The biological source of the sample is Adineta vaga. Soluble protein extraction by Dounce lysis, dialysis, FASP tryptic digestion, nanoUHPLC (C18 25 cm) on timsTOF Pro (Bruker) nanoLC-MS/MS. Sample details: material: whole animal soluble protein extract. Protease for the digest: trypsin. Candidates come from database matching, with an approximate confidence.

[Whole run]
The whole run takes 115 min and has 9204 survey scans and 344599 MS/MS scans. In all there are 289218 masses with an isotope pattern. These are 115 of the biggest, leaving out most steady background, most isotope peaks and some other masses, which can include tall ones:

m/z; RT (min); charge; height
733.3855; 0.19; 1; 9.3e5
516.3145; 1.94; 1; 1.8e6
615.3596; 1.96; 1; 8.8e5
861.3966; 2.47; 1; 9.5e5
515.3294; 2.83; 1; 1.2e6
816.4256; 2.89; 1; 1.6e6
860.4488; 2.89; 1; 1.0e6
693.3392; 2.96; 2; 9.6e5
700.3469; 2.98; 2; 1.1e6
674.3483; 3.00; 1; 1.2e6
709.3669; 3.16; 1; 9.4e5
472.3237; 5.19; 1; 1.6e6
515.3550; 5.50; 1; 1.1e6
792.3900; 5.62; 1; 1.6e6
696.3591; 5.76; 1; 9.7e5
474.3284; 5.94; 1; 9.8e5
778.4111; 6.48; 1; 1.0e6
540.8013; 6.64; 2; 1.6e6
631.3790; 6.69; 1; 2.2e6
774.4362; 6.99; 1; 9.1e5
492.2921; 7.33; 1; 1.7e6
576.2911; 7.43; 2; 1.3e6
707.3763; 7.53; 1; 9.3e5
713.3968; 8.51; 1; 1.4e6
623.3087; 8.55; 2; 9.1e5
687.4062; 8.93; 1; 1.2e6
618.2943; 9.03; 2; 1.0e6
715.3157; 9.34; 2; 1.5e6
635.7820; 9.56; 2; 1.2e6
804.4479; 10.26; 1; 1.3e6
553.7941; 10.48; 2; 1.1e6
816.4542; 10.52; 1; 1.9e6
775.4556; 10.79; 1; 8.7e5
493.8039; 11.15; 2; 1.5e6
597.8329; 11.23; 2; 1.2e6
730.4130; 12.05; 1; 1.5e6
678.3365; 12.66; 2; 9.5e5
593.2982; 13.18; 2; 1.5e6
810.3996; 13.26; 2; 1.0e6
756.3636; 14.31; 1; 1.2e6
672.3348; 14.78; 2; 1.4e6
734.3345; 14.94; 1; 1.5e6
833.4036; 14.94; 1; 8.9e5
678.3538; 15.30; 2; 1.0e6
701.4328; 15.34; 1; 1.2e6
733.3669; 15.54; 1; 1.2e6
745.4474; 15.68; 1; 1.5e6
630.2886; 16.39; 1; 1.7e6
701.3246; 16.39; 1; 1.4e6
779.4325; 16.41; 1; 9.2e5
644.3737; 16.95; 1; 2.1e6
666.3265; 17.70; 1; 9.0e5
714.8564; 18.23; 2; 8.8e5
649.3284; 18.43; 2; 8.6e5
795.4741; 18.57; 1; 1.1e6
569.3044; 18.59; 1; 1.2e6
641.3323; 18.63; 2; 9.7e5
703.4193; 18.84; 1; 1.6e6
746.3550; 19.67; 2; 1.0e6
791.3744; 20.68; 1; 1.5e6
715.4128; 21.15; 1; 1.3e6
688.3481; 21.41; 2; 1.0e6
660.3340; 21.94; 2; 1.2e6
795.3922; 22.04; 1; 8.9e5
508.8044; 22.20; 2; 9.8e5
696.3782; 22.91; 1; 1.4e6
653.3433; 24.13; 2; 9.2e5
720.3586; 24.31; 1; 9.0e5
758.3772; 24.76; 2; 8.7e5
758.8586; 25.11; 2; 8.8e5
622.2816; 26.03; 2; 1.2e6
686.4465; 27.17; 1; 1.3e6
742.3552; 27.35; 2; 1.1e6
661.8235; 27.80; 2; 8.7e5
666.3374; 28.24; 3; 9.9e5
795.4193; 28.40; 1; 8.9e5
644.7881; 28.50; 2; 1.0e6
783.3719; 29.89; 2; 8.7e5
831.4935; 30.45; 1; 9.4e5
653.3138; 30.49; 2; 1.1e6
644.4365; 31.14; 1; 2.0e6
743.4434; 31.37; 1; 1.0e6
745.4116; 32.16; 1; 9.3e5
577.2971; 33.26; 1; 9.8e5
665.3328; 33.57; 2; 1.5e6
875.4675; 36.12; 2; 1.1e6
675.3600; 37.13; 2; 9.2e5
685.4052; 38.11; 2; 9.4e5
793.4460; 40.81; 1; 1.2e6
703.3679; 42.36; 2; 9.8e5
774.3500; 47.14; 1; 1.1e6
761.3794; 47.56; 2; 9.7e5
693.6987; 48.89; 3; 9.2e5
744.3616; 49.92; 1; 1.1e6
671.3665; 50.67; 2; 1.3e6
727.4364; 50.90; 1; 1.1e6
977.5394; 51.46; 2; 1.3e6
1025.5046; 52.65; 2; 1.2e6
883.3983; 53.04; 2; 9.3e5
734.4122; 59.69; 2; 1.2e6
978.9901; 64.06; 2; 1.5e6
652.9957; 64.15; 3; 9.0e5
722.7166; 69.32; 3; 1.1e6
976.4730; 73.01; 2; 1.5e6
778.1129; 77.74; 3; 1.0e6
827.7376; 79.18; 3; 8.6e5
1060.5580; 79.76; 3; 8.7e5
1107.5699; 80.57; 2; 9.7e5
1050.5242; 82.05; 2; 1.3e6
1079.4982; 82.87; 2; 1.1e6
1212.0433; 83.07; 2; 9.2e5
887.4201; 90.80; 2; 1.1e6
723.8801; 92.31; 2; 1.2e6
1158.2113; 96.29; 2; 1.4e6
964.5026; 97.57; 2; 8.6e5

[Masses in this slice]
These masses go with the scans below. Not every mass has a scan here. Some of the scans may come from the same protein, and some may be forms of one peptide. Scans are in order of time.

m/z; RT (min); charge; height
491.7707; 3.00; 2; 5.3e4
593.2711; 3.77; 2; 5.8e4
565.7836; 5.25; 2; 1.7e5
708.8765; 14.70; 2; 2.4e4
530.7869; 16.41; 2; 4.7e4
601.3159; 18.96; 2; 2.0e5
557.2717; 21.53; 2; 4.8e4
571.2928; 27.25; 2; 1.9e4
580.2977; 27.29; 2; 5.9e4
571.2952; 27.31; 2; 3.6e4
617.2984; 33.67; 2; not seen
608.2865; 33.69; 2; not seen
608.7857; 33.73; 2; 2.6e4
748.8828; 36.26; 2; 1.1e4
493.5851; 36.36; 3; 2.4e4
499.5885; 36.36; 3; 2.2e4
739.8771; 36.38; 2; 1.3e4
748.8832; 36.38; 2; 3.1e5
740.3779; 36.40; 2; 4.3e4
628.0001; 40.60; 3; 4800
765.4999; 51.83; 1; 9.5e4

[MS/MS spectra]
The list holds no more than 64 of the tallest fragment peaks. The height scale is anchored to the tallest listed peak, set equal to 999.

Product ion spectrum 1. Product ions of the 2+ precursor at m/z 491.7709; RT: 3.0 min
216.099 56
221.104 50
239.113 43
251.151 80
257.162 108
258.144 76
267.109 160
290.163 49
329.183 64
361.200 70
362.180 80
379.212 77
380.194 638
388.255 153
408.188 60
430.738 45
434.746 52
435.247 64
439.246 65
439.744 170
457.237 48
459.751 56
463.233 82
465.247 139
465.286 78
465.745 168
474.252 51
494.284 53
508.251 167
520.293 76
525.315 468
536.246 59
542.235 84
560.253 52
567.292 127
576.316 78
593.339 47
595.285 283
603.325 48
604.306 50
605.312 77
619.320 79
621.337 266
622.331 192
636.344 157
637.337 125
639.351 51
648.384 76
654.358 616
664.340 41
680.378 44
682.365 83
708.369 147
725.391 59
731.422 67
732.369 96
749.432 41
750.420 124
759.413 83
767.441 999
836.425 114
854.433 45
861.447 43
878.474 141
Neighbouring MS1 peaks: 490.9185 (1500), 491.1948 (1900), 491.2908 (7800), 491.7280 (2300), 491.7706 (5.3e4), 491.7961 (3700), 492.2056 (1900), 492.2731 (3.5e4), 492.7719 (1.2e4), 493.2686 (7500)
Peak annotations: b2 = 216.099 | int. EH-CO = 239.113 | int. HI = 251.151 | y2-H2O = 257.162 | y2-NH3 = 258.144 | int. EH = 267.109 | b3 = 329.183 | int. IEH-H2O = 362.180 | int. HIQ = 379.212 | int. IEH = 380.194 | y3 = 388.255 | y7-H2O^2 = 439.246 | y7-NH3^2 = 439.744 | int. QIEH = 508.251 | y4 = 525.315 | a5 = 567.292 | b5 = 595.285 | y5-H2O = 636.344 | y5-NH3 = 637.337 | y5 = 654.358 | a6 = 680.378 | b6 = 708.369 | y6-H2O = 749.432 | y6-NH3 = 750.420 | y6 = 767.441 | b7 = 836.425 | y7-NH3 = 878.474
First choice: SQIEHIQK
Confidence in the match: 95%
Protein: Myosin heavy chain (EDS130_LOCUS32064, A0A815FLX4, Adineta ricciae)

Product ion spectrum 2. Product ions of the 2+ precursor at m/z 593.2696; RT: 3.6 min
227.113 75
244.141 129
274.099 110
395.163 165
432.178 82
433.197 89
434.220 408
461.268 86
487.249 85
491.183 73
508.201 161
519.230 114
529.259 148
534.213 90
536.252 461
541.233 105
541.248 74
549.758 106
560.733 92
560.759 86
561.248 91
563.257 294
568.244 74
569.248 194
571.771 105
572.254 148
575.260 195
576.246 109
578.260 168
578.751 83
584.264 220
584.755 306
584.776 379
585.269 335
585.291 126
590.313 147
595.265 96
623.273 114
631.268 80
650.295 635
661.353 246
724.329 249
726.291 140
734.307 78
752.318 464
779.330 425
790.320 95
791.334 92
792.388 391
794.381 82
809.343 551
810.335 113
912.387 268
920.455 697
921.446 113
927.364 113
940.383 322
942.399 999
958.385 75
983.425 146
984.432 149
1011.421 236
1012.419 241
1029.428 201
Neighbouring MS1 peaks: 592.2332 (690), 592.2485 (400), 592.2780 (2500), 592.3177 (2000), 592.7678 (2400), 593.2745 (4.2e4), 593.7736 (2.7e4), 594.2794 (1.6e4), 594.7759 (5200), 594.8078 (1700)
Peak annotations: b2-NH3 = 227.113 | b2 = 244.141 | y4 = 434.220 | b4-NH3 = 519.230 | b4 = 536.252 | y9-NH3^2 = 541.248 | y9^2 = 549.758 | y5 = 563.257 | precursor-H2O^2 = 584.264 | precursor-NH3^2 = 584.755 | b5 = 623.273 | y6 = 650.295 | a6 = 724.329 | b6-H2O = 734.307 | b6 = 752.318 | y7 = 779.330 | b7-H2O = 791.334 | b7 = 809.343 | a8 = 912.387 | b8 = 940.383 | y8 = 942.399 | a9 = 983.425 | a9 M+1 = 984.432 | b9 = 1011.421 | b9 M+1 = 1012.419
First choice: SRYESEGMAR
Confidence in the match: 99%
Protein: Myosin heavy chain (EDS130_LOCUS32064, A0A815FLX4, Adineta ricciae)

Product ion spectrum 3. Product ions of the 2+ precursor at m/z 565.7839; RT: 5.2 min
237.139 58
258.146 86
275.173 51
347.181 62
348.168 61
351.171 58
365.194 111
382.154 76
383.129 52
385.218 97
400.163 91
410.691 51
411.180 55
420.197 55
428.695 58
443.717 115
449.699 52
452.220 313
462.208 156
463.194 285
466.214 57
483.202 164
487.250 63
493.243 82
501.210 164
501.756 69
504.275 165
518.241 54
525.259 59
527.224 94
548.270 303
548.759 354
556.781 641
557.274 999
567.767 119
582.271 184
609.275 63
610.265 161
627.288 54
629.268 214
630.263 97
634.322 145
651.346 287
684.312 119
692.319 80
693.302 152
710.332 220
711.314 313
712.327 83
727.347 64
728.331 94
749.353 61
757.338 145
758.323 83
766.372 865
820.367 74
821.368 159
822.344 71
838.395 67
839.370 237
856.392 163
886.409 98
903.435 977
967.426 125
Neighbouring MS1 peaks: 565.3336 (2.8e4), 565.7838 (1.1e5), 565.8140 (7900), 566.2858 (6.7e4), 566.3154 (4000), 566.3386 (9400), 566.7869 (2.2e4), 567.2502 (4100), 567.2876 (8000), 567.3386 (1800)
Peak annotations: y2-NH3 = 258.146 | y2 = 275.173 | b3-H2O = 347.181 | b3-NH3 = 348.168 | b3 = 365.194 | y3-H2O = 385.218 | int. HDF = 400.163 | b7^2 = 428.695 | y7^2 = 452.220 | b4-H2O = 462.208 | b4-NH3 = 463.194 | y4-NH3 = 487.250 | y8-NH3^2 = 493.243 | int. HDFT = 501.210 | y8^2 = 501.756 | y4 = 504.275 | precursor-H2O^2 = 556.781 | precursor-NH3^2 = 557.274 | b5-H2O = 609.275 | b5-NH3 = 610.265 | b5 = 627.288 | y5-NH3 = 634.322 | y5 = 651.346 | b6-H2O = 710.332 | b6-NH3 = 711.314 | b6 = 728.331 | y6-NH3 = 749.353 | y6 = 766.372 | b7-H2O = 838.395 | b7-NH3 = 839.370 | b7 = 856.392 | y7-NH3 = 886.409 | y7 = 903.435 | b8-NH3 = 967.426
First choice: QVHDFTQQK
Confidence in the match: 99%
Protein: Myosin heavy chain (EDS130_LOCUS32064, A0A815FLX4, Adineta ricciae)

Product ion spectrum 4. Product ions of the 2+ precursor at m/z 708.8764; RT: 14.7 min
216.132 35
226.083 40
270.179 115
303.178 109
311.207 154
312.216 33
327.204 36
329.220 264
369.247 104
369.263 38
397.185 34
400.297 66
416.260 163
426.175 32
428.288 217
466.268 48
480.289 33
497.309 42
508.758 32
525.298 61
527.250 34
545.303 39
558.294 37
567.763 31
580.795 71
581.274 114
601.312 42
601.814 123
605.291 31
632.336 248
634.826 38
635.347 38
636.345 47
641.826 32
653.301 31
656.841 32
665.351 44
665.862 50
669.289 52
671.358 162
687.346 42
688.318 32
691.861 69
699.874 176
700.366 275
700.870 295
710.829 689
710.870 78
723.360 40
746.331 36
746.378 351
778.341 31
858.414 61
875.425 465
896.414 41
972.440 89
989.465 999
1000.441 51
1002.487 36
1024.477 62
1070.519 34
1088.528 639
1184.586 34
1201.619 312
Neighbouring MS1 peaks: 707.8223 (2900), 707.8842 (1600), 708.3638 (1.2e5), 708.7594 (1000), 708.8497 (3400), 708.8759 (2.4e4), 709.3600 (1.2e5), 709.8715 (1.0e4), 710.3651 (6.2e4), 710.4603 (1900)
Peak annotations: b2 = 216.132 | y2 = 303.178 | b3-H2O = 311.207 | int. LVN = 327.204 | b3 = 329.220 | y3 = 416.260 | b4 = 428.288 | b5-NH3 = 525.298 | y4 = 545.303 | y10^2 = 601.312 | y5 = 632.336 | y11-NH3^2 = 656.841 | y11^2 = 665.351 | precursor-H2O^2 = 699.874 | precursor-NH3^2 = 700.366 | precursor-NH3^2 M+1 = 700.870 | y6 = 746.378 | y7 = 875.425 | y8-NH3 = 972.440 | y8 = 989.465 | y9-H2O = 1070.519 | y9 = 1088.528 | y10-NH3 = 1184.586 | y10 = 1201.619
First choice: SKLVNENSELQR
Confidence in the match: 99%
Protein: Myosin heavy chain (EDS130_LOCUS32064, A0A815FLX4, Adineta ricciae)

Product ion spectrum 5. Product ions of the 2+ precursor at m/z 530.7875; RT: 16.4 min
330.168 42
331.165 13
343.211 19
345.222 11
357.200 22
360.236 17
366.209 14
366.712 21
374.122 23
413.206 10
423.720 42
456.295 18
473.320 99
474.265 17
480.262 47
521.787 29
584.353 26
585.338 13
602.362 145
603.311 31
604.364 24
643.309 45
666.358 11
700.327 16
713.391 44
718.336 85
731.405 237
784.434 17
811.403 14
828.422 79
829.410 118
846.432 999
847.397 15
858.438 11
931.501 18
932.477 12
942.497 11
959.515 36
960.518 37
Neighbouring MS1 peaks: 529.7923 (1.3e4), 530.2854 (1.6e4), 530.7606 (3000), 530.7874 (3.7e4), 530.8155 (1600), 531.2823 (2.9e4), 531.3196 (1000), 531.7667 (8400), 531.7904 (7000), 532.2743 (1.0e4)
Peak annotations: b3 = 330.168 | y3-NH3 = 343.211 | y6-H2O^2 = 357.200 | y3 = 360.236 | y6^2 = 366.209 | int. DEE = 374.122 | y7^2 = 423.720 | y4-NH3 = 456.295 | y4 = 473.320 | y8^2 = 480.262 | y5-H2O = 584.353 | y5-NH3 = 585.338 | y5 = 602.362 | y6-H2O = 713.391 | y6 = 731.405 | y7-H2O = 828.422 | y7-NH3 = 829.410 | y7 = 846.432 | y8-NH3 = 942.497 | y8 = 959.515 | y8 M+1 = 960.518
First choice: TIDEELRGK
Confidence in the match: 99%
Protein: Myosin heavy chain (EDS130_LOCUS32064, A0A815FLX4, Adineta ricciae)

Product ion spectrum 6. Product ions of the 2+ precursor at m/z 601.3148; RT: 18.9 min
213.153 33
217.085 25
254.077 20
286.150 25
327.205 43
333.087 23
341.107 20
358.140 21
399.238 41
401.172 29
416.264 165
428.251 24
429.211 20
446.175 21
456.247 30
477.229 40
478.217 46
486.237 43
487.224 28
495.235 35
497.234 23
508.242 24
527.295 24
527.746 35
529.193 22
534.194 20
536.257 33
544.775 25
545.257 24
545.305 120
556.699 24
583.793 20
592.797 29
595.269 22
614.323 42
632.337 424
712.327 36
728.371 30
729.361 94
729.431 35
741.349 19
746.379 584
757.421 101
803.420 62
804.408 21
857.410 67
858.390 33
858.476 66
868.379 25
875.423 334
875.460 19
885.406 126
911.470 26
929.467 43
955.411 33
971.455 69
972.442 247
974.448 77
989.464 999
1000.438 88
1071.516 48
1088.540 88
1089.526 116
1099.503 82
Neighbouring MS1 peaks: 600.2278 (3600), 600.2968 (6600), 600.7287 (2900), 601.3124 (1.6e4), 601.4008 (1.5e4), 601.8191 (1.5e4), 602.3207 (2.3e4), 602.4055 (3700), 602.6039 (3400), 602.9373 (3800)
Compared with scan 4, this peptide measures about 215.12 Da lighter. Shared peaks include scan 4's y3, y4, y5, y6, y7, y8 and y9.
Peak annotations: y2-NH3 = 286.150 | b3 = 327.205 | y3-NH3 = 399.238 | y3 = 416.264 | a4 = 428.251 | y7-H2O^2 = 429.211 | b4 = 456.247 | y8-H2O^2 = 486.237 | y8^2 = 495.235 | y4-H2O = 527.295 | y9-NH3^2 = 536.257 | y9^2 = 544.775 | y4 = 545.305 | precursor-NH3^2 = 592.797 | y5-H2O = 614.323 | y5 = 632.337 | y6-H2O = 728.371 | y6-NH3 = 729.361 | y6 = 746.379 | y7-H2O = 857.410 | y7-NH3 = 858.390 | y7 = 875.423 | y8-H2O = 971.455 | y8-NH3 = 972.442 | y8 = 989.464 | y9-NH3 = 1071.516 | y9 = 1088.540
First choice: LVNENSELQR
Confidence in the match: 99%
Protein: Myosin heavy chain (EDS130_LOCUS32064, A0A815FLX4, Adineta ricciae)

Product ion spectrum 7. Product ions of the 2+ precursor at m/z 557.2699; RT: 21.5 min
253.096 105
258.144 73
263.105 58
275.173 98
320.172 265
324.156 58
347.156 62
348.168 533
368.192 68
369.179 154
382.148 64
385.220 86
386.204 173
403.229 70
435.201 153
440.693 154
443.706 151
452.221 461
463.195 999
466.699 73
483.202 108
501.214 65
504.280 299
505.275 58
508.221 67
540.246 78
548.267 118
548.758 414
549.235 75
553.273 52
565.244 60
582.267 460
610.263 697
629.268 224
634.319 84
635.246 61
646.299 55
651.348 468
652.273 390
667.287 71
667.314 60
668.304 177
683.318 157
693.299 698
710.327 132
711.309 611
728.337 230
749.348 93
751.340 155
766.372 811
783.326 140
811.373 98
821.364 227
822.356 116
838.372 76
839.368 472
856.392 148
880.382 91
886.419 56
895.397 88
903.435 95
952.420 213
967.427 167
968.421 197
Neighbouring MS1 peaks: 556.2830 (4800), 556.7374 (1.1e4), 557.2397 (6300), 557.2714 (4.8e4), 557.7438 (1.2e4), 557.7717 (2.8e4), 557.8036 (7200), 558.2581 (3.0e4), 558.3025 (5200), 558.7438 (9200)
Relative to scan 3, the neutral mass is about 17.03 Da lighter. The peaks in common include that scan's y2, y4, y5, y6, y7 and y7^2. Moved by the same mass: scan 3's b3 to 348.168, b5 to 610.263, b6 to 711.309, b7 to 839.368.
Peak annotations: int. HD = 253.096 | y2-NH3 = 258.144 | int. DF = 263.105 | y2 = 275.173 | a3 = 320.172 | b6-H2O^2 = 347.156 | b3 = 348.168 | y3-H2O = 385.220 | y3-NH3 = 386.204 | y3 = 403.229 | a4 = 435.201 | y7-NH3^2 = 443.706 | y7^2 = 452.221 | b4 = 463.195 | int. HDFT = 501.214 | y4 = 504.280 | precursor-H2O^2 = 548.267 | precursor-NH3^2 = 548.758 | a5 = 582.267 | b5 = 610.263 | y5-NH3 = 634.319 | y5 = 651.348 | a6 = 683.318 | b6-H2O = 693.299 | b6 = 711.309 | y6-NH3 = 749.348 | y6 = 766.372 | a7 = 811.373 | b7-H2O = 821.364 | b7 = 839.368 | y7-NH3 = 886.419 | y7 = 903.435 | b8 = 967.427
First choice: [-17.0265]-QVHDFTQQK
Confidence in the match: 99%
Protein: Myosin heavy chain (EDS130_LOCUS32064, A0A815FLX4, Adineta ricciae)

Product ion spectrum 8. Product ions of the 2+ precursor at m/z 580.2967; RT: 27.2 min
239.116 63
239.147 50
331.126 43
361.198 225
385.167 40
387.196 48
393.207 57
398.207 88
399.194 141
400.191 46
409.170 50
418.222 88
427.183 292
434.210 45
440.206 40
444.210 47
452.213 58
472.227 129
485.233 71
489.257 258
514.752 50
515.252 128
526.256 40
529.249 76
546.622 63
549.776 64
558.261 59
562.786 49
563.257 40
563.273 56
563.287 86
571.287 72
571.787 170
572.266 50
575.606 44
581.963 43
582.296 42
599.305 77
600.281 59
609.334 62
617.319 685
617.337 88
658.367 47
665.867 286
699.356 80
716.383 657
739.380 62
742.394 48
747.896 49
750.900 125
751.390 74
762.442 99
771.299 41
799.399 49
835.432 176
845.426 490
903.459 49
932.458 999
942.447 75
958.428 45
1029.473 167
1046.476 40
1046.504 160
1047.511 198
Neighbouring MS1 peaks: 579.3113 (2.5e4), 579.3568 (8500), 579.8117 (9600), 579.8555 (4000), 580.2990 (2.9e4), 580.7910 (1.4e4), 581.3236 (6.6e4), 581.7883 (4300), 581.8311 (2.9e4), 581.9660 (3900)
Peak annotations: int. NSE = 331.126 | y2 = 361.198 | b4-NH3 = 427.183 | b4 = 444.210 | y3-NH3 = 472.227 | int. EVQQ = 485.233 | y3 = 489.257 | y8-H2O^2 = 514.752 | b5-NH3 = 526.256 | precursor-H2O^2 = 571.287 | precursor-NH3^2 = 571.787 | y4-H2O = 599.305 | y4 = 617.319 | y5-NH3 = 699.356 | y5 = 716.383 | b7 = 799.399 | y6 = 845.426 | y7 = 932.458 | y8-NH3 = 1029.473 | y8 = 1046.504 | y8 M+1 = 1047.511
First choice: LNSEVQQWR
Confidence in the match: 99%
Protein: Myosin heavy chain (EDS130_LOCUS32064, A0A815FLX4, Adineta ricciae)

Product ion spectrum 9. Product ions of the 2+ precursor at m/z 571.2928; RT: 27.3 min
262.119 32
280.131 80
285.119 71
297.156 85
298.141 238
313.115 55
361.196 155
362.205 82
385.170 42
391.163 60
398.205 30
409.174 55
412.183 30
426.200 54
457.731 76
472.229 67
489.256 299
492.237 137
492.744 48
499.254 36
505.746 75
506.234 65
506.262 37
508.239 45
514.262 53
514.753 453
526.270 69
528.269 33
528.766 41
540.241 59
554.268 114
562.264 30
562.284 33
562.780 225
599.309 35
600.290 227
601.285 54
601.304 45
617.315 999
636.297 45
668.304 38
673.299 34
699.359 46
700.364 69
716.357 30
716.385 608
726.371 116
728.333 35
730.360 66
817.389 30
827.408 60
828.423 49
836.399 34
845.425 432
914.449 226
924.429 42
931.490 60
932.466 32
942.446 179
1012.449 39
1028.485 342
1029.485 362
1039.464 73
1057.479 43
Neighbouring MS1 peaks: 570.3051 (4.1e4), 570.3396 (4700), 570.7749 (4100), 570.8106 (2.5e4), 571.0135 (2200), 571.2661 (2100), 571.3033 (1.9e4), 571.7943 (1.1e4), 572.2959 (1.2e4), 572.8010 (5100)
Compared with scan 8, this peptide measures about 18.01 Da lighter. The peaks in common include that scan's y2, y3, y4, y5 and y6. Moved by the same mass: that scan's b4 to 426.200, y7 to 914.449, y8 to 1028.485.
Peak annotations: b3-NH3 = 280.131 | b3 = 297.156 | int. S[-18.0106]EV = 298.141 | int. NS[-18.0106]E = 313.115 | y2 = 361.196 | a4 = 398.205 | b4-NH3 = 409.174 | int. NS[-18.0106]EV = 412.183 | b4 = 426.200 | y7^2 = 457.731 | y3-NH3 = 472.229 | y3 = 489.256 | y8-H2O^2 = 505.746 | y8-NH3^2 = 506.234 | b5-NH3 = 508.239 | y8^2 = 514.753 | precursor-H2O^2 = 562.284 | precursor-NH3^2 = 562.780 | y4-H2O = 599.309 | y4-NH3 = 600.290 | y4 = 617.315 | b6-NH3 = 636.297 | y5-NH3 = 699.359 | y5 = 716.385 | y6-H2O = 827.408 | y6 = 845.425 | y7 = 914.449 | y8 = 1028.485 | y8 M+1 = 1029.485
First choice: LNS[-18.0106]EVQQWR
Confidence in the match: 85%
Protein: Myosin heavy chain (EDS130_LOCUS32064, A0A815FLX4, Adineta ricciae)

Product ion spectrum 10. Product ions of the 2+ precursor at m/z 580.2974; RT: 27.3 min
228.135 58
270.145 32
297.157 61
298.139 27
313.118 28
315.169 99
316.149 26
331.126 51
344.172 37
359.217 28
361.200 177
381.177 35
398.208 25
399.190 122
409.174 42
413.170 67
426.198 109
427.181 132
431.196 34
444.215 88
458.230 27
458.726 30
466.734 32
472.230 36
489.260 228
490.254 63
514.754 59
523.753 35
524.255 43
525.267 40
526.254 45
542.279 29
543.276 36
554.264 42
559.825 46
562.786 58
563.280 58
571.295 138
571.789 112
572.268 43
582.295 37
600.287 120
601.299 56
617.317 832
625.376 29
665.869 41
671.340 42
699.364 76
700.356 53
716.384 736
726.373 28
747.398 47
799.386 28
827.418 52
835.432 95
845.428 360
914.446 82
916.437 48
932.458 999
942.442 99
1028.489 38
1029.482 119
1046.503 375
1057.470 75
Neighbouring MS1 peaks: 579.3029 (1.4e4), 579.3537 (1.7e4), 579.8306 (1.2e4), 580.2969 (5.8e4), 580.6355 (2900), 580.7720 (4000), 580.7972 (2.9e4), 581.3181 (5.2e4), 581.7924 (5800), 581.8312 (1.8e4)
Same precursor as scan 8 and at about the same time. Recurring here: that scan's b7, y2, y3, y4, y5, y6, y7 and y8.
Peak annotations: b2 = 228.135 | b3-H2O = 297.157 | b3-NH3 = 298.139 | b3 = 315.169 | int. SEV = 316.149 | int. NSE = 331.126 | y2-NH3 = 344.172 | y2 = 361.200 | b4-H2O = 426.198 | b4-NH3 = 427.181 | b4 = 444.215 | y7^2 = 466.734 | y3-NH3 = 472.230 | y3 = 489.260 | y8-H2O^2 = 514.754 | y8^2 = 523.753 | y8^2 M+1 = 524.255 | b5-H2O = 525.267 | b5-NH3 = 526.254 | b5 = 543.276 | precursor-H2O^2 = 571.295 | precursor-NH3^2 = 571.789 | y4-NH3 = 600.287 | y4 = 617.317 | b6 = 671.340 | y5-NH3 = 699.364 | y5 = 716.384 | b7 = 799.386 | y6-H2O = 827.418 | y6 = 845.428 | y7-H2O = 914.446 | y7 = 932.458 | y8-H2O = 1028.489 | y8-NH3 = 1029.482 | y8 = 1046.503
First choice: LNSEVQQWR
Confidence in the match: 99%
Protein: Myosin heavy chain (EDS130_LOCUS32064, A0A815FLX4, Adineta ricciae)

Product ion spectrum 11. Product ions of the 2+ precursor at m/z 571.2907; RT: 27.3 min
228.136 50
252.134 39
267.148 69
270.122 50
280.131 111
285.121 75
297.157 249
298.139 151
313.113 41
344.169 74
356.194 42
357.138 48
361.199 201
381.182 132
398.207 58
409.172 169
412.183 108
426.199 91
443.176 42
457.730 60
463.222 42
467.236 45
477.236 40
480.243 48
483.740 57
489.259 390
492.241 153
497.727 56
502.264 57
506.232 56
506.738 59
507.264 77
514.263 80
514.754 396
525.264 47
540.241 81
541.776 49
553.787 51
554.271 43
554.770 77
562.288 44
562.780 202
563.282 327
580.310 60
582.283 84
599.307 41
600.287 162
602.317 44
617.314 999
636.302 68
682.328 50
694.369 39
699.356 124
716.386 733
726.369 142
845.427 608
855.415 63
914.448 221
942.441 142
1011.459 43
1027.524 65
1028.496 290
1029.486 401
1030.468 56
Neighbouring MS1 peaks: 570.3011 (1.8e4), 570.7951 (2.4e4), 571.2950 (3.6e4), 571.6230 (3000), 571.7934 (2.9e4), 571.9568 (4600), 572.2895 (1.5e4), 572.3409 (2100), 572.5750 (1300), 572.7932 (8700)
The same precursor as scan 9 and at about the same time. Shared peaks include that scan's y3, y4, y5, y6, y7, y7^2, y8 and y8^2.
Peak annotations: b2 = 228.136 | b3-NH3 = 280.131 | b3 = 297.157 | int. S[-18.0106]EV = 298.139 | int. NS[-18.0106]E = 313.113 | y2-NH3 = 344.169 | int. VQQ = 356.194 | y2 = 361.199 | a4 = 398.207 | b4-NH3 = 409.172 | int. NS[-18.0106]EV = 412.183 | b4 = 426.199 | y7^2 = 457.730 | y3 = 489.259 | y8-NH3^2 = 506.232 | y8-NH3^2 M+1 = 506.738 | b5-H2O = 507.264 | y8^2 = 514.754 | b5 = 525.264 | precursor-H2O^2 = 562.288 | precursor-NH3^2 = 562.780 | y4-H2O = 599.307 | y4-NH3 = 600.287 | y4 = 617.314 | b6-NH3 = 636.302 | y5-NH3 = 699.356 | y5 = 716.386 | y6 = 845.427 | y7 = 914.448 | y8-NH3 = 1011.459 | y8 = 1028.496
First choice: LNS[-18.0106]EVQQWR
Confidence in the match: 90%
Protein: Myosin heavy chain (EDS130_LOCUS32064, A0A815FLX4, Adineta ricciae)

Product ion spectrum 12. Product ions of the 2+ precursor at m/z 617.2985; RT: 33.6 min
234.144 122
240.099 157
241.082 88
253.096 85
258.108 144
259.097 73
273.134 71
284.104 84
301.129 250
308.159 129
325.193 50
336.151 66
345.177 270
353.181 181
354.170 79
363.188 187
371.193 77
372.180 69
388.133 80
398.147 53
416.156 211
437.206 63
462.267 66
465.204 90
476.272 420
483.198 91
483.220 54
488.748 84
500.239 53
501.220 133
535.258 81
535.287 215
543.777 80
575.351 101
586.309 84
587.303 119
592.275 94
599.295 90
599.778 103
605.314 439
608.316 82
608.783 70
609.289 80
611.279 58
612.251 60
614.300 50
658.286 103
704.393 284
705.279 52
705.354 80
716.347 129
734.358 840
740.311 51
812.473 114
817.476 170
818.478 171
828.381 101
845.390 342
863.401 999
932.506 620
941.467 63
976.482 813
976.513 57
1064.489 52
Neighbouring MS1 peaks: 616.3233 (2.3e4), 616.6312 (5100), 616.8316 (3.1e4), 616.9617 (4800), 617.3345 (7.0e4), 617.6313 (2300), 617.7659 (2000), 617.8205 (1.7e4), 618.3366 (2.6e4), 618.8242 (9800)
Peak annotations: y2 = 234.144 | b2-H2O = 240.099 | b2-NH3 = 241.082 | b2 = 258.108 | y3-H2O = 345.177 | b3-H2O = 353.181 | b3-NH3 = 354.170 | y3 = 363.188 | b3 = 371.193 | int. LEE = 372.180 | int. EEE = 388.133 | y4 = 476.272 | y8^2 = 488.748 | b4 = 500.239 | int. LEEE = 501.220 | y5-H2O = 587.303 | y5 = 605.314 | precursor-NH3^2 = 608.783 | precursor-NH3^2 M+1 = 609.289 | b5-NH3 = 612.251 | y6-H2O = 716.347 | y6 = 734.358 | b6-H2O = 740.311 | y7-H2O = 845.390 | y7 = 863.401 | y8 = 976.482
First choice: EQLEEELESK
Confidence in the match: 99%
Protein: Myosin heavy chain (EDS130_LOCUS32064, A0A815FLX4, Adineta ricciae)
Likely interfering peptide: YHDIEISSIR (2+, m/z 616.82): b2 = 301.129 | b3 = 416.156 | y4 = 462.267 | y5 = 575.351 | b5 = 658.286 | y6 = 704.393 | y7 = 817.476 | y8 = 932.506

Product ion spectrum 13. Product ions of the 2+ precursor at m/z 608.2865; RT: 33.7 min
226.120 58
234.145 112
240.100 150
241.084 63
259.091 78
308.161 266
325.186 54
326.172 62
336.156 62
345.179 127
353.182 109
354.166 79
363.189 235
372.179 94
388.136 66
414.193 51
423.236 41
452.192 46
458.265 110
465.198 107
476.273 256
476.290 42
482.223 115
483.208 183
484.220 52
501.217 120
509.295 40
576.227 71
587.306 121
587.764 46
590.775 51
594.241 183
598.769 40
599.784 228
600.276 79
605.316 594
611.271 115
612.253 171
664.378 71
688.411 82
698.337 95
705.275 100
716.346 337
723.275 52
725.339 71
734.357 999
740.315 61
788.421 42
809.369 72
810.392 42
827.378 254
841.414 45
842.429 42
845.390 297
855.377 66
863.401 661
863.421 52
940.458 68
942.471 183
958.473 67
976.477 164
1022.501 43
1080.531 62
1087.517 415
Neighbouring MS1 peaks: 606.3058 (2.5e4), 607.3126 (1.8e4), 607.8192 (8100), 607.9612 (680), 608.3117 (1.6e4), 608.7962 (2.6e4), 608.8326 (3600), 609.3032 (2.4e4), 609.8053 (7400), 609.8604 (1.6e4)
Relative to scan 12, the neutral mass is about 18.02 Da lighter. Shared peaks include scan 12's y2, y3, y4, y5, y6, y7 and y8. Moved by the same mass: that scan's b4 to 482.223.
Peak annotations: y2 = 234.145 | b2 = 240.100 | int. EE-H2O = 241.084 | int. EE = 259.091 | a3 = 325.186 | b3-NH3 = 336.156 | y3-H2O = 345.179 | b3 = 353.182 | int. LEE-H2O = 354.166 | y3 = 363.189 | int. LEE = 372.179 | int. EEE = 388.136 | y4-H2O = 458.265 | b4-NH3 = 465.198 | y4 = 476.273 | b4 = 482.223 | int. LEEE = 501.217 | y5-H2O = 587.306 | b5-NH3 = 594.241 | precursor-NH3^2 = 599.784 | y5 = 605.316 | b5 = 611.271 | y6-H2O = 716.346 | b6-NH3 = 723.275 | y6 = 734.357 | b6 = 740.315 | y7-H2O = 845.390 | y7 = 863.401 | y8-H2O = 958.473 | y8 = 976.477 | y9-NH3 = 1087.517
First choice: [-18.0106]-EQLEEELESK
Confidence in the match: 75%
Protein: Myosin heavy chain (EDS130_LOCUS32064, A0A815FLX4, Adineta ricciae), if the peptide is right

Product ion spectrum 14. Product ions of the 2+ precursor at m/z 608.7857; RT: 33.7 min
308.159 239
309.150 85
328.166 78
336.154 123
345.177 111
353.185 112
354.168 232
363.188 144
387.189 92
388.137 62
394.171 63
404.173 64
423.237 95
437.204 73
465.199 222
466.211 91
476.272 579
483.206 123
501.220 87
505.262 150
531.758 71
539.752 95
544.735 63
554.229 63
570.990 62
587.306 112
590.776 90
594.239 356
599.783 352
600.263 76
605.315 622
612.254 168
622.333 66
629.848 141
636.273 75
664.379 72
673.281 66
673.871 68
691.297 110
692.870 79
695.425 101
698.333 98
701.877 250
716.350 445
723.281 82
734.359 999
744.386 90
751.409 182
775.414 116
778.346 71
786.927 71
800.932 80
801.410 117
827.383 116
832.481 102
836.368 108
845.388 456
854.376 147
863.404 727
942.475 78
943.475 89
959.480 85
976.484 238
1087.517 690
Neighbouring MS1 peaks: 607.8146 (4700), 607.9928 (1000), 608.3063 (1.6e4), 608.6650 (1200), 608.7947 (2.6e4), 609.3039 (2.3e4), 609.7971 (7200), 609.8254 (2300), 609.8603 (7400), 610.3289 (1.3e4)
Against scan 12, the neutral mass is about 17.03 Da lighter. Recurring here: scan 12's y3, y4, y5, y6, y7 and y8. Moved by the same mass: scan 12's b3 to 354.168, b4 to 483.206.
Peak annotations: b3-H2O = 336.154 | y3-H2O = 345.177 | b3 = 354.168 | y3 = 363.188 | int. EEE = 388.137 | b4-H2O = 465.199 | y4 = 476.272 | b4 = 483.206 | int. LEEE = 501.220 | y5-H2O = 587.306 | b5-H2O = 594.239 | precursor-H2O^2 = 599.783 | y5 = 605.315 | b5 = 612.254 | y6-H2O = 716.350 | b6-H2O = 723.281 | y6 = 734.359 | b7-H2O = 836.368 | y7-H2O = 845.388 | b7 = 854.376 | y7 = 863.404 | y8 = 976.484 | y9 = 1087.517
First choice: EQ[-17.0265]LEEELESK
Confidence in the match: 70%
Protein: Myosin heavy chain (EDS130_LOCUS32064, A0A815FLX4, Adineta ricciae), if the peptide is right

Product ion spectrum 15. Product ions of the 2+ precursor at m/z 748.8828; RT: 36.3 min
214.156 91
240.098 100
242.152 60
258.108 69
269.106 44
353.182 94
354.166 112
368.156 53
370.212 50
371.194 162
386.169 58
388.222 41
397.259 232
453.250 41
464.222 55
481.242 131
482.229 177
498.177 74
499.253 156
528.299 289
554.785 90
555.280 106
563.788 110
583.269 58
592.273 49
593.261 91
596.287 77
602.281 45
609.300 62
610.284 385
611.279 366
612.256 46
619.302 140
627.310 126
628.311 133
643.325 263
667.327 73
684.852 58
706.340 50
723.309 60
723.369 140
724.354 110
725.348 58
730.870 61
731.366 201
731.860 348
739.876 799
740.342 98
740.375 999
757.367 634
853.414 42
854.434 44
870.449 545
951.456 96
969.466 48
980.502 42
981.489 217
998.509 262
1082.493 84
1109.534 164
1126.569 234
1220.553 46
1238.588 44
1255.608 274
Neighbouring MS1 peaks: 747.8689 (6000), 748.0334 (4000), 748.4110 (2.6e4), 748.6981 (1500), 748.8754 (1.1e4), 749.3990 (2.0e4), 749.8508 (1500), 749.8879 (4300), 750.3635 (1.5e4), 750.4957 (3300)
Peak annotations: a2 = 214.156 | int. EQ-H2O = 240.098 | b2 = 242.152 | int. EQ = 258.108 | int. MH = 269.106 | b3-H2O = 353.182 | b3-NH3 = 354.166 | int. EQQ-H2O = 368.156 | int. QQL = 370.212 | b3 = 371.194 | int. EQQ = 386.169 | y3 = 397.259 | b4-H2O = 481.242 | b4-NH3 = 482.229 | int. NDMH = 498.177 | b4 = 499.253 | y4 = 528.299 | y9-H2O^2 = 554.785 | y9-NH3^2 = 555.280 | y9^2 = 563.788 | b5-H2O = 609.300 | b5-NH3 = 610.284 | y10-H2O^2 = 619.302 | b5 = 627.310 | y10^2 = 628.311 | y5 = 643.325 | y11^2 = 684.852 | b6-NH3 = 723.369 | precursor-H2O^2 = 739.876 | y6-NH3 = 740.342 | precursor-NH3^2 = 740.375 | y6 = 757.367 | b7 = 854.434 | y7 = 870.449 | b8-H2O = 951.456 | b8 = 969.466 | y8-H2O = 980.502 | y8-NH3 = 981.489 | y8 = 998.509 | b9-H2O = 1082.493 | y9-NH3 = 1109.534 | y9 = 1126.569 | y10-NH3 = 1238.588 | y10 = 1255.608
First choice: QLEQQLNDMHIK
Confidence in the match: 99%
Protein: Myosin heavy chain (EDS130_LOCUS32064, A0A815FLX4, Adineta ricciae)

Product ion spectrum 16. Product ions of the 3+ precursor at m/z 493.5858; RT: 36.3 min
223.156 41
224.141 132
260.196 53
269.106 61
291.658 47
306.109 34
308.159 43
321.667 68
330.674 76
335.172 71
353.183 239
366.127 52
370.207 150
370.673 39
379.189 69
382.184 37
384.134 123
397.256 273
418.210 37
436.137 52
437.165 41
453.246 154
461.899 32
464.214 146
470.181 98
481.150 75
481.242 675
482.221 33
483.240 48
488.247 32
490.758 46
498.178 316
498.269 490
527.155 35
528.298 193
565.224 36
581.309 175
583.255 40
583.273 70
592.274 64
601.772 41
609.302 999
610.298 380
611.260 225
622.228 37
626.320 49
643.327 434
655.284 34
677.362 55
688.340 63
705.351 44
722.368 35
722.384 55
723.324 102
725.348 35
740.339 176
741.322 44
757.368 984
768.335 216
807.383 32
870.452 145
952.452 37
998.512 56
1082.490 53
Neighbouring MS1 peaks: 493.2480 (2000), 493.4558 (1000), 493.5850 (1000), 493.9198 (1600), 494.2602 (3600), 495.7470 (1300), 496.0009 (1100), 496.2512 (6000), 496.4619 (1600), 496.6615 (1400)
Relative to scan 15, this peptide measures about 18.02 Da lighter. The peaks in common include that scan's y3, y4, y5, y6, y7 and y8. Shifted by that mass: scan 15's b3 to 353.183, b4 to 481.242, b5 to 609.302.
Peak annotations: b2-H2O = 224.141 | y2 = 260.196 | int. MH = 269.106 | b3-H2O = 335.172 | b3 = 353.183 | int. QQL = 370.207 | y6-NH3^2 = 370.673 | y6^2 = 379.189 | int. DMH = 384.134 | y3 = 397.256 | a4 = 453.246 | b4-NH3 = 464.214 | b4 = 481.242 | y8-H2O^2 = 490.758 | int. NDMH = 498.178 | y4 = 528.298 | a5 = 581.309 | b5-NH3 = 592.274 | b10-NH3^2 = 601.772 | b5 = 609.302 | y10-H2O^2 = 610.298 | y5 = 643.327 | b6-NH3 = 705.351 | b6 = 722.384 | y6-NH3 = 740.339 | y6 = 757.368 | y7 = 870.452 | y8 = 998.512 | b9 = 1082.490
First choice: QLE[-18.0106]QQLNDMHIK
Confidence in the match: 85%
Protein: Myosin heavy chain (EDS130_LOCUS32064, A0A815FLX4, Adineta ricciae)

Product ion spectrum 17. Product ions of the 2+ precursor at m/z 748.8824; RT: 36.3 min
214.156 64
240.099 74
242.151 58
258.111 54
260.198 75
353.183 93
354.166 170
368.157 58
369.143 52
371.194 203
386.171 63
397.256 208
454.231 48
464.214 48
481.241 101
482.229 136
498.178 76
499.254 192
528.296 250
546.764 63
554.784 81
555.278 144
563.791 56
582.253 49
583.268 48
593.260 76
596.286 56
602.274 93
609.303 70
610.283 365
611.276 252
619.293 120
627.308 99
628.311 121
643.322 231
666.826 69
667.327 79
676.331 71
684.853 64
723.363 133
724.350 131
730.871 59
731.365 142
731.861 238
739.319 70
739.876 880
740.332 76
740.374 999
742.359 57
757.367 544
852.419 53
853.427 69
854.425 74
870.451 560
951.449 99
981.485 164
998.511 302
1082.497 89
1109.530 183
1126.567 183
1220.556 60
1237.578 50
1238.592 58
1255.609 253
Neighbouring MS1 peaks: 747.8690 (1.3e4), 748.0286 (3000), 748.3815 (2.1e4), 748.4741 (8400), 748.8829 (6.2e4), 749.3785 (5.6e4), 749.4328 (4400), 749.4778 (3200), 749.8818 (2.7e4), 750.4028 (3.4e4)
The same precursor as scan 15 and at about the same time. Recurring here: that scan's y6, y7, y8, y9, y9^2, y10, y10^2 and y11^2.
Peak annotations: a2 = 214.156 | int. EQ-H2O = 240.099 | b2 = 242.151 | int. EQ = 258.111 | y2 = 260.198 | b3-H2O = 353.183 | b3-NH3 = 354.166 | int. EQQ-H2O = 368.157 | b3 = 371.194 | int. EQQ = 386.171 | y3 = 397.256 | b4-H2O = 481.241 | b4-NH3 = 482.229 | int. NDMH = 498.178 | b4 = 499.254 | y4 = 528.296 | y9-H2O^2 = 554.784 | y9-NH3^2 = 555.278 | y9^2 = 563.791 | b5-H2O = 609.303 | b5-NH3 = 610.283 | b10^2 = 619.293 | b5 = 627.308 | y10^2 = 628.311 | y5 = 643.322 | b11-H2O^2 = 666.826 | b11-H2O^2 M+1 = 667.327 | y11-NH3^2 = 676.331 | y11^2 = 684.853 | b6-NH3 = 723.363 | precursor-H2O^2 = 739.876 | y6-NH3 = 740.332 | precursor-NH3^2 = 740.374 | y6 = 757.367 | y7-NH3 = 853.427 | b7 = 854.425 | y7 = 870.451 | b8-H2O = 951.449 | y8-NH3 = 981.485 | y8 = 998.511 | b9-H2O = 1082.497 | y9-NH3 = 1109.530 | y9 = 1126.567 | b10-NH3 = 1220.556 | b10 = 1237.578 | y10-NH3 = 1238.592 | y10 = 1255.609
First choice: QLEQQLNDMHIK
Confidence in the match: 99%
Protein: Myosin heavy chain (EDS130_LOCUS32064, A0A815FLX4, Adineta ricciae)

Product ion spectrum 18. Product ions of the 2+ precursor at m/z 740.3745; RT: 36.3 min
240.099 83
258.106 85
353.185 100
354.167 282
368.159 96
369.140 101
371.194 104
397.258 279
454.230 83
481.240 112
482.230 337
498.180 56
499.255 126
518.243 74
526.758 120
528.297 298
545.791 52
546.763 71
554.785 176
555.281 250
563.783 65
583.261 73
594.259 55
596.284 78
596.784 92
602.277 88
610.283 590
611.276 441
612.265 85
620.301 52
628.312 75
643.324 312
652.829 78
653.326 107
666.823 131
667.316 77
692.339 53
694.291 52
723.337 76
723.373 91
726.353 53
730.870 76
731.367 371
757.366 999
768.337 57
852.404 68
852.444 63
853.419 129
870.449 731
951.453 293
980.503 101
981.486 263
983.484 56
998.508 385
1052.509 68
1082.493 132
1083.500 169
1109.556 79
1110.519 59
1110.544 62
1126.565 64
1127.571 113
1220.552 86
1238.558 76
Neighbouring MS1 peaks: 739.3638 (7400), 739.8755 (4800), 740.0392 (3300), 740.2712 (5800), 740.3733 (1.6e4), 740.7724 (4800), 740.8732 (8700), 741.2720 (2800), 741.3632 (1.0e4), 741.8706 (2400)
Against scan 17, this peptide measures about 17.02 Da lighter. The peaks in common include that scan's y4, y5, y6, y7, y8, y9, y9^2 and y10^2. Moved by the same mass: scan 17's b4 to 482.230, b5 to 610.283, b10 to 1220.552.
Peak annotations: int. EQ-H2O = 240.099 | int. EQ = 258.106 | int. LEQ-H2O = 353.185 | b3 = 354.167 | int. LEQ = 371.194 | y3 = 397.258 | a4 = 454.230 | b4 = 482.230 | int. NDMH = 498.180 | int. LEQQ = 499.255 | y4 = 528.297 | y9-H2O^2 = 554.785 | y9-NH3^2 = 555.281 | y9^2 = 563.783 | b5 = 610.283 | y10^2 = 628.312 | y5 = 643.324 | b11^2 = 667.316 | b6 = 723.373 | precursor-H2O^2 = 731.367 | y6 = 757.366 | y7-H2O = 852.444 | y7-NH3 = 853.419 | y7 = 870.449 | y8-H2O = 980.503 | y8-NH3 = 981.486 | y8 = 998.508 | y9-NH3 = 1109.556 | y9 = 1126.565 | b10 = 1220.552
First choice: [-17.0265]-QLEQQLNDMHIK
Confidence in the match: 90%
Protein: Myosin heavy chain (EDS130_LOCUS32064, A0A815FLX4, Adineta ricciae)

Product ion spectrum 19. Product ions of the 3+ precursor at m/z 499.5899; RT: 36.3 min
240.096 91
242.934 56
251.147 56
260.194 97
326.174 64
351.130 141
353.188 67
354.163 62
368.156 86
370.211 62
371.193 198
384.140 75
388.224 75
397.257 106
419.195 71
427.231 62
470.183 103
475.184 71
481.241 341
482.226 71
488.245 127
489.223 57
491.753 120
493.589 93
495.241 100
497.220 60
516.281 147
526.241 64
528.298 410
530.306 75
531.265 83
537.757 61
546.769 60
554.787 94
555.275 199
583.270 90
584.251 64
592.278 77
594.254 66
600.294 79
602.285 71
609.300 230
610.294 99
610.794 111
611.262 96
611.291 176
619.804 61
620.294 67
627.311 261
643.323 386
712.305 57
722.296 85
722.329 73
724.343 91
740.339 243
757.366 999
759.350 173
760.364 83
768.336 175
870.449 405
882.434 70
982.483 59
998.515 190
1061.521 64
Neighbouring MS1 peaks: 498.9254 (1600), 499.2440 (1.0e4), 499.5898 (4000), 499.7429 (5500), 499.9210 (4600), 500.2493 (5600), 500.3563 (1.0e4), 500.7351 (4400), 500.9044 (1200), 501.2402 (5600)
Same neutral mass as scan 17, at another charge and at about the same time. Shared peaks include that scan's b5, y2, y3, y4, y5, y6, y7 and y8.
Peak annotations: y2 = 260.194 | b3-H2O = 353.188 | b3-NH3 = 354.163 | int. QQL = 370.211 | b3 = 371.193 | y3 = 397.257 | b4-H2O = 481.241 | b4-NH3 = 482.226 | precursor-H2O^3 = 493.589 | int. DMHI = 497.220 | y4 = 528.298 | y9-H2O^2 = 554.787 | y9-NH3^2 = 555.275 | b5-H2O = 609.300 | y10-NH3^2 = 619.804 | b5 = 627.311 | y5 = 643.323 | y6-NH3 = 740.339 | y6 = 757.366 | y7 = 870.449 | y8 = 998.515
First choice: QLEQQLNDMHIK
Confidence in the match: 99%
Protein: Myosin heavy chain (EDS130_LOCUS32064, A0A815FLX4, Adineta ricciae)

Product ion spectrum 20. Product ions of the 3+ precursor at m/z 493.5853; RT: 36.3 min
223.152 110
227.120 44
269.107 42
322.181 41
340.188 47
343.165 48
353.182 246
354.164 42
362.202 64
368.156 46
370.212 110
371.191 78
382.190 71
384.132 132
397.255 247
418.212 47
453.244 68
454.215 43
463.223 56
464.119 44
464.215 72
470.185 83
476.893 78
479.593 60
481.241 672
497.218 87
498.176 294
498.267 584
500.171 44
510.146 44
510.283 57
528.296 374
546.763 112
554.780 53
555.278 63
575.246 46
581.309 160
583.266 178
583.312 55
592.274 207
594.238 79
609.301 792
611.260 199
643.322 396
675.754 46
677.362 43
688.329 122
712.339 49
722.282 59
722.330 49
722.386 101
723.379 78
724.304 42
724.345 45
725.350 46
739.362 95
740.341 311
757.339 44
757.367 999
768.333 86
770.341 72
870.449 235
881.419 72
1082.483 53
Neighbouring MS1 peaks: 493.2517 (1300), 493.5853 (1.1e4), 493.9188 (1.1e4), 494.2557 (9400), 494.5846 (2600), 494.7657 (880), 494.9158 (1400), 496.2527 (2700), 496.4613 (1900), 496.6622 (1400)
Peak annotations: int. MH = 269.107 | b3 = 353.182 | int. E[-18.0106]QQ = 368.156 | int. MHI = 382.190 | int. DMH = 384.132 | y3 = 397.255 | a4 = 453.244 | b4-NH3 = 464.215 | b4 = 481.241 | int. DMHI = 497.218 | int. NDMH = 498.176 | y4-H2O = 510.283 | y4 = 528.296 | y9-H2O^2 = 554.780 | y9-NH3^2 = 555.278 | b5-NH3 = 592.274 | b5 = 609.301 | y5 = 643.322 | b6 = 722.386 | y6-H2O = 739.362 | y6-NH3 = 740.341 | y6 = 757.367 | y7 = 870.449
First choice: QLE[-18.0106]QQLNDMHIK
Confidence in the match: 25%
Protein: Myosin heavy chain (EDS130_LOCUS32064, A0A815FLX4, Adineta ricciae), if the peptide is right

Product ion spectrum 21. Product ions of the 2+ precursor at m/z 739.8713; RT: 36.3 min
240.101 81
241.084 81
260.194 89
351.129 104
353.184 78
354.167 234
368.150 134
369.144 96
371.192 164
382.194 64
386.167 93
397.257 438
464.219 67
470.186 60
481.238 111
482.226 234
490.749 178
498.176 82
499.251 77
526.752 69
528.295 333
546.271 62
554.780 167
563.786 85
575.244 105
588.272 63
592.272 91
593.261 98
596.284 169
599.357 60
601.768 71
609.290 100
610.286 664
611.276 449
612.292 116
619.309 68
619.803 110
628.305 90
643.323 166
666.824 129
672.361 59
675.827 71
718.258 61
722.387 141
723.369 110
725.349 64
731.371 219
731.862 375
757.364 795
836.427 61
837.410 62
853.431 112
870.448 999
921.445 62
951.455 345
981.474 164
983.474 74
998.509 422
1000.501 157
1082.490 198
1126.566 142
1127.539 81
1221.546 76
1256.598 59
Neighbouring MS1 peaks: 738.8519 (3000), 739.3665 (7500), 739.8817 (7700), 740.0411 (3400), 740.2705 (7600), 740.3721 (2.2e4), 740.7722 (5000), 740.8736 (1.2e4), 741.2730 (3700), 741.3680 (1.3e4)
The same neutral mass as scan 16, in a different charge state and at about the same time. The peaks in common include that scan's b9, y2, y3, y4, y5, y6, y7 and y8.
Peak annotations: y2 = 260.194 | b3 = 353.184 | y3 = 397.257 | b4-NH3 = 464.219 | b4 = 481.238 | y8-H2O^2 = 490.749 | int. NDMH = 498.176 | y4 = 528.295 | y9-H2O^2 = 554.780 | y9^2 = 563.786 | b5-NH3 = 592.272 | b10-NH3^2 = 601.768 | b5 = 609.290 | b10^2 = 610.286 | y10^2 = 619.309 | y5 = 643.323 | b11^2 = 666.824 | b6 = 722.387 | precursor-NH3^2 = 731.371 | y6 = 757.364 | b7 = 836.427 | y7-NH3 = 853.431 | y7 = 870.448 | b8 = 951.455 | y8-NH3 = 981.474 | y8 = 998.509 | b9 = 1082.490 | y9 = 1126.566
First choice: QLE[-18.0106]QQLNDMHIK
Confidence in the match: 85%
Protein: Myosin heavy chain (EDS130_LOCUS32064, A0A815FLX4, Adineta ricciae)

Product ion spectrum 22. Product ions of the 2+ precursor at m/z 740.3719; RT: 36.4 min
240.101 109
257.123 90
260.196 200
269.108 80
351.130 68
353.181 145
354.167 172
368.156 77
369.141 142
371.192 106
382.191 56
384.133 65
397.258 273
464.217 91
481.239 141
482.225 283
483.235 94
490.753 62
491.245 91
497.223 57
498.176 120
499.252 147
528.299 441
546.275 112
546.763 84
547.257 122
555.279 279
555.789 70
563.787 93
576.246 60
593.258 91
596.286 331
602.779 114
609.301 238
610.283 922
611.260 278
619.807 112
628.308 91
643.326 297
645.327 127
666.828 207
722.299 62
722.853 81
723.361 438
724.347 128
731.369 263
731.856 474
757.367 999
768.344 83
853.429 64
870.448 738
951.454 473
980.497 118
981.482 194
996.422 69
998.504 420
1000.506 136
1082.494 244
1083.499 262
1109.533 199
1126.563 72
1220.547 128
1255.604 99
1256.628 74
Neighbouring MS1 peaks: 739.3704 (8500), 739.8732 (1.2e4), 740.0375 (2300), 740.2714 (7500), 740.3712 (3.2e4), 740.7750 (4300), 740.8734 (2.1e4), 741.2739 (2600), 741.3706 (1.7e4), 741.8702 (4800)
The same precursor as scan 18 and at about the same time. Recurring here: scan 18's y4, y5, y6, y7, y8, y9, y9^2 and y10^2.
Peak annotations: int. QQ = 257.123 | y2 = 260.196 | int. MH = 269.108 | int. LEQ-H2O = 353.181 | b3 = 354.167 | int. LEQ = 371.192 | int. MHI = 382.191 | int. DMH = 384.133 | y3 = 397.258 | b4-H2O = 464.217 | b4 = 482.225 | y8-H2O^2 = 490.753 | y8-NH3^2 = 491.245 | int. NDMH = 498.176 | int. LEQQ = 499.252 | y4 = 528.299 | y9-NH3^2 = 555.279 | y9^2 = 563.787 | b5-NH3 = 593.258 | b5 = 610.283 | y10-NH3^2 = 619.807 | y10^2 = 628.308 | y5 = 643.326 | b6 = 723.361 | precursor-H2O^2 = 731.369 | precursor-NH3^2 = 731.856 | y6 = 757.367 | y7-NH3 = 853.429 | y7 = 870.448 | y8-H2O = 980.497 | y8-NH3 = 981.482 | y8 = 998.504 | b9 = 1083.499 | y9-NH3 = 1109.533 | y9 = 1126.563 | b10 = 1220.547 | y10 = 1255.604
First choice: [-17.0265]-QLEQQLNDMHIK
Confidence in the match: 99%
Protein: Myosin heavy chain (EDS130_LOCUS32064, A0A815FLX4, Adineta ricciae)

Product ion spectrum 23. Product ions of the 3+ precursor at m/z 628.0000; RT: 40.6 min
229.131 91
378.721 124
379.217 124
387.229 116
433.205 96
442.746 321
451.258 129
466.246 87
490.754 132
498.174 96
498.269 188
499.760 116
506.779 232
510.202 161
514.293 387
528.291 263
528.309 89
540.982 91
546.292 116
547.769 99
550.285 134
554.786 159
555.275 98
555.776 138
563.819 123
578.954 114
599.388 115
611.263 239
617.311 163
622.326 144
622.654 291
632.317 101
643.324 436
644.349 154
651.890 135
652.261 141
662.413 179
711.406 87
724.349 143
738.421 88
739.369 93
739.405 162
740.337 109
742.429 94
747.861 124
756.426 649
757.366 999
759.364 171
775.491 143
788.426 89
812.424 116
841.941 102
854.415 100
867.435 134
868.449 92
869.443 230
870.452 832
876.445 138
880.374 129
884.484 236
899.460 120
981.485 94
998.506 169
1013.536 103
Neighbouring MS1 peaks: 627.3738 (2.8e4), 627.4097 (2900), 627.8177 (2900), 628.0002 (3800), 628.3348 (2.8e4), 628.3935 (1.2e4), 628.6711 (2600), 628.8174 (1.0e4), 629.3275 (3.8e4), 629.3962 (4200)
Peak annotations: b6^2 = 378.721 | b7^2 = 442.746 | y8-H2O^2 = 490.754 | int. NDMH = 498.174 | b8-NH3^2 = 498.269 | y8^2 = 499.760 | b8^2 = 506.779 | b4 = 514.293 | y4 = 528.291 | y9-H2O^2 = 554.786 | y9-NH3^2 = 555.275 | precursor-NH3^3 = 622.326 | precursor-NH3^3 M+1 = 622.654 | y5 = 643.324 | b6-H2O = 738.421 | y6-H2O = 739.369 | b6-NH3 = 739.405 | y6-NH3 = 740.337 | b6 = 756.426 | y6 = 757.366 | b14^2 = 868.449 | y7 = 870.452 | y14-NH3^2 = 876.445 | b7 = 884.484 | y8-NH3 = 981.485 | y8 = 998.506
First choice: LSK[+57.0215]QLEQQLNDMHIK
Confidence in the match: 45%
Next best: [+57.0215]-LSKQLEQQLNDMHIK (confidence 25%)
Localization is not certain.
Protein: Myosin heavy chain (EDS130_LOCUS32064, A0A815FLX4, Adineta ricciae), if the peptide is right

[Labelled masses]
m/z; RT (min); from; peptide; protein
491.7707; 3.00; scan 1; SQIEHIQK; Myosin heavy chain (A0A815FLX4)
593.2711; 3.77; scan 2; SRYESEGMAR; Myosin heavy chain (A0A815FLX4)
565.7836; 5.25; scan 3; QVHDFTQQK; Myosin heavy chain (A0A815FLX4)
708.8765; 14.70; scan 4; SKLVNENSELQR; Myosin heavy chain (A0A815FLX4)
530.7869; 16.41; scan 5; TIDEELRGK; Myosin heavy chain (A0A815FLX4)
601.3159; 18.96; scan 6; LVNENSELQR; Myosin heavy chain (A0A815FLX4)
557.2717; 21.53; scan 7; [-17.0265]-QVHDFTQQK; Myosin heavy chain (A0A815FLX4)
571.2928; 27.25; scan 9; LNS[-18.0106]EVQQWR; Myosin heavy chain (A0A815FLX4)
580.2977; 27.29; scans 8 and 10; LNSEVQQWR; Myosin heavy chain (A0A815FLX4)
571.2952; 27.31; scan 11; LNS[-18.0106]EVQQWR; Myosin heavy chain (A0A815FLX4)
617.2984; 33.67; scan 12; EQLEEELESK; Myosin heavy chain (A0A815FLX4)
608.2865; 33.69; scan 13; [-18.0106]-EQLEEELESK (uncertain); Myosin heavy chain (A0A815FLX4), if the peptide is right
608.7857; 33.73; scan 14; EQ[-17.0265]LEEELESK (uncertain); Myosin heavy chain (A0A815FLX4), if the peptide is right
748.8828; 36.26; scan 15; QLEQQLNDMHIK; Myosin heavy chain (A0A815FLX4)
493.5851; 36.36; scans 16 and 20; QLE[-18.0106]QQLNDMHIK; Myosin heavy chain (A0A815FLX4)
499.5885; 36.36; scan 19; QLEQQLNDMHIK; Myosin heavy chain (A0A815FLX4)
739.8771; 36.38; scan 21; QLE[-18.0106]QQLNDMHIK; Myosin heavy chain (A0A815FLX4)
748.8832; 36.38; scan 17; QLEQQLNDMHIK; Myosin heavy chain (A0A815FLX4)
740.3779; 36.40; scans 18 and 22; [-17.0265]-QLEQQLNDMHIK; Myosin heavy chain (A0A815FLX4)
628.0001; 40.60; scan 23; LSK[+57.0215]QLEQQLNDMHIK (only a guess); Myosin heavy chain (A0A815FLX4), if the peptide is right
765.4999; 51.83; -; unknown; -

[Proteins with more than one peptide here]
- Scans 1, 2, 3, 4, 5, 6, 7, 8, 9, 10, 11, 12, 15, 16, 17, 18, 19, 21 and 22: 9 peptides of Myosin heavy chain (EDS130_LOCUS32064, A0A815FLX4, Adineta ricciae). These scans cover residues 1232-1239, 1250-1261, 1268-1288, 1317-1325, 1344-1353 and 1363-1381 of its 1957 residues. Scans 13, 14, 20 and 23 may belong here too.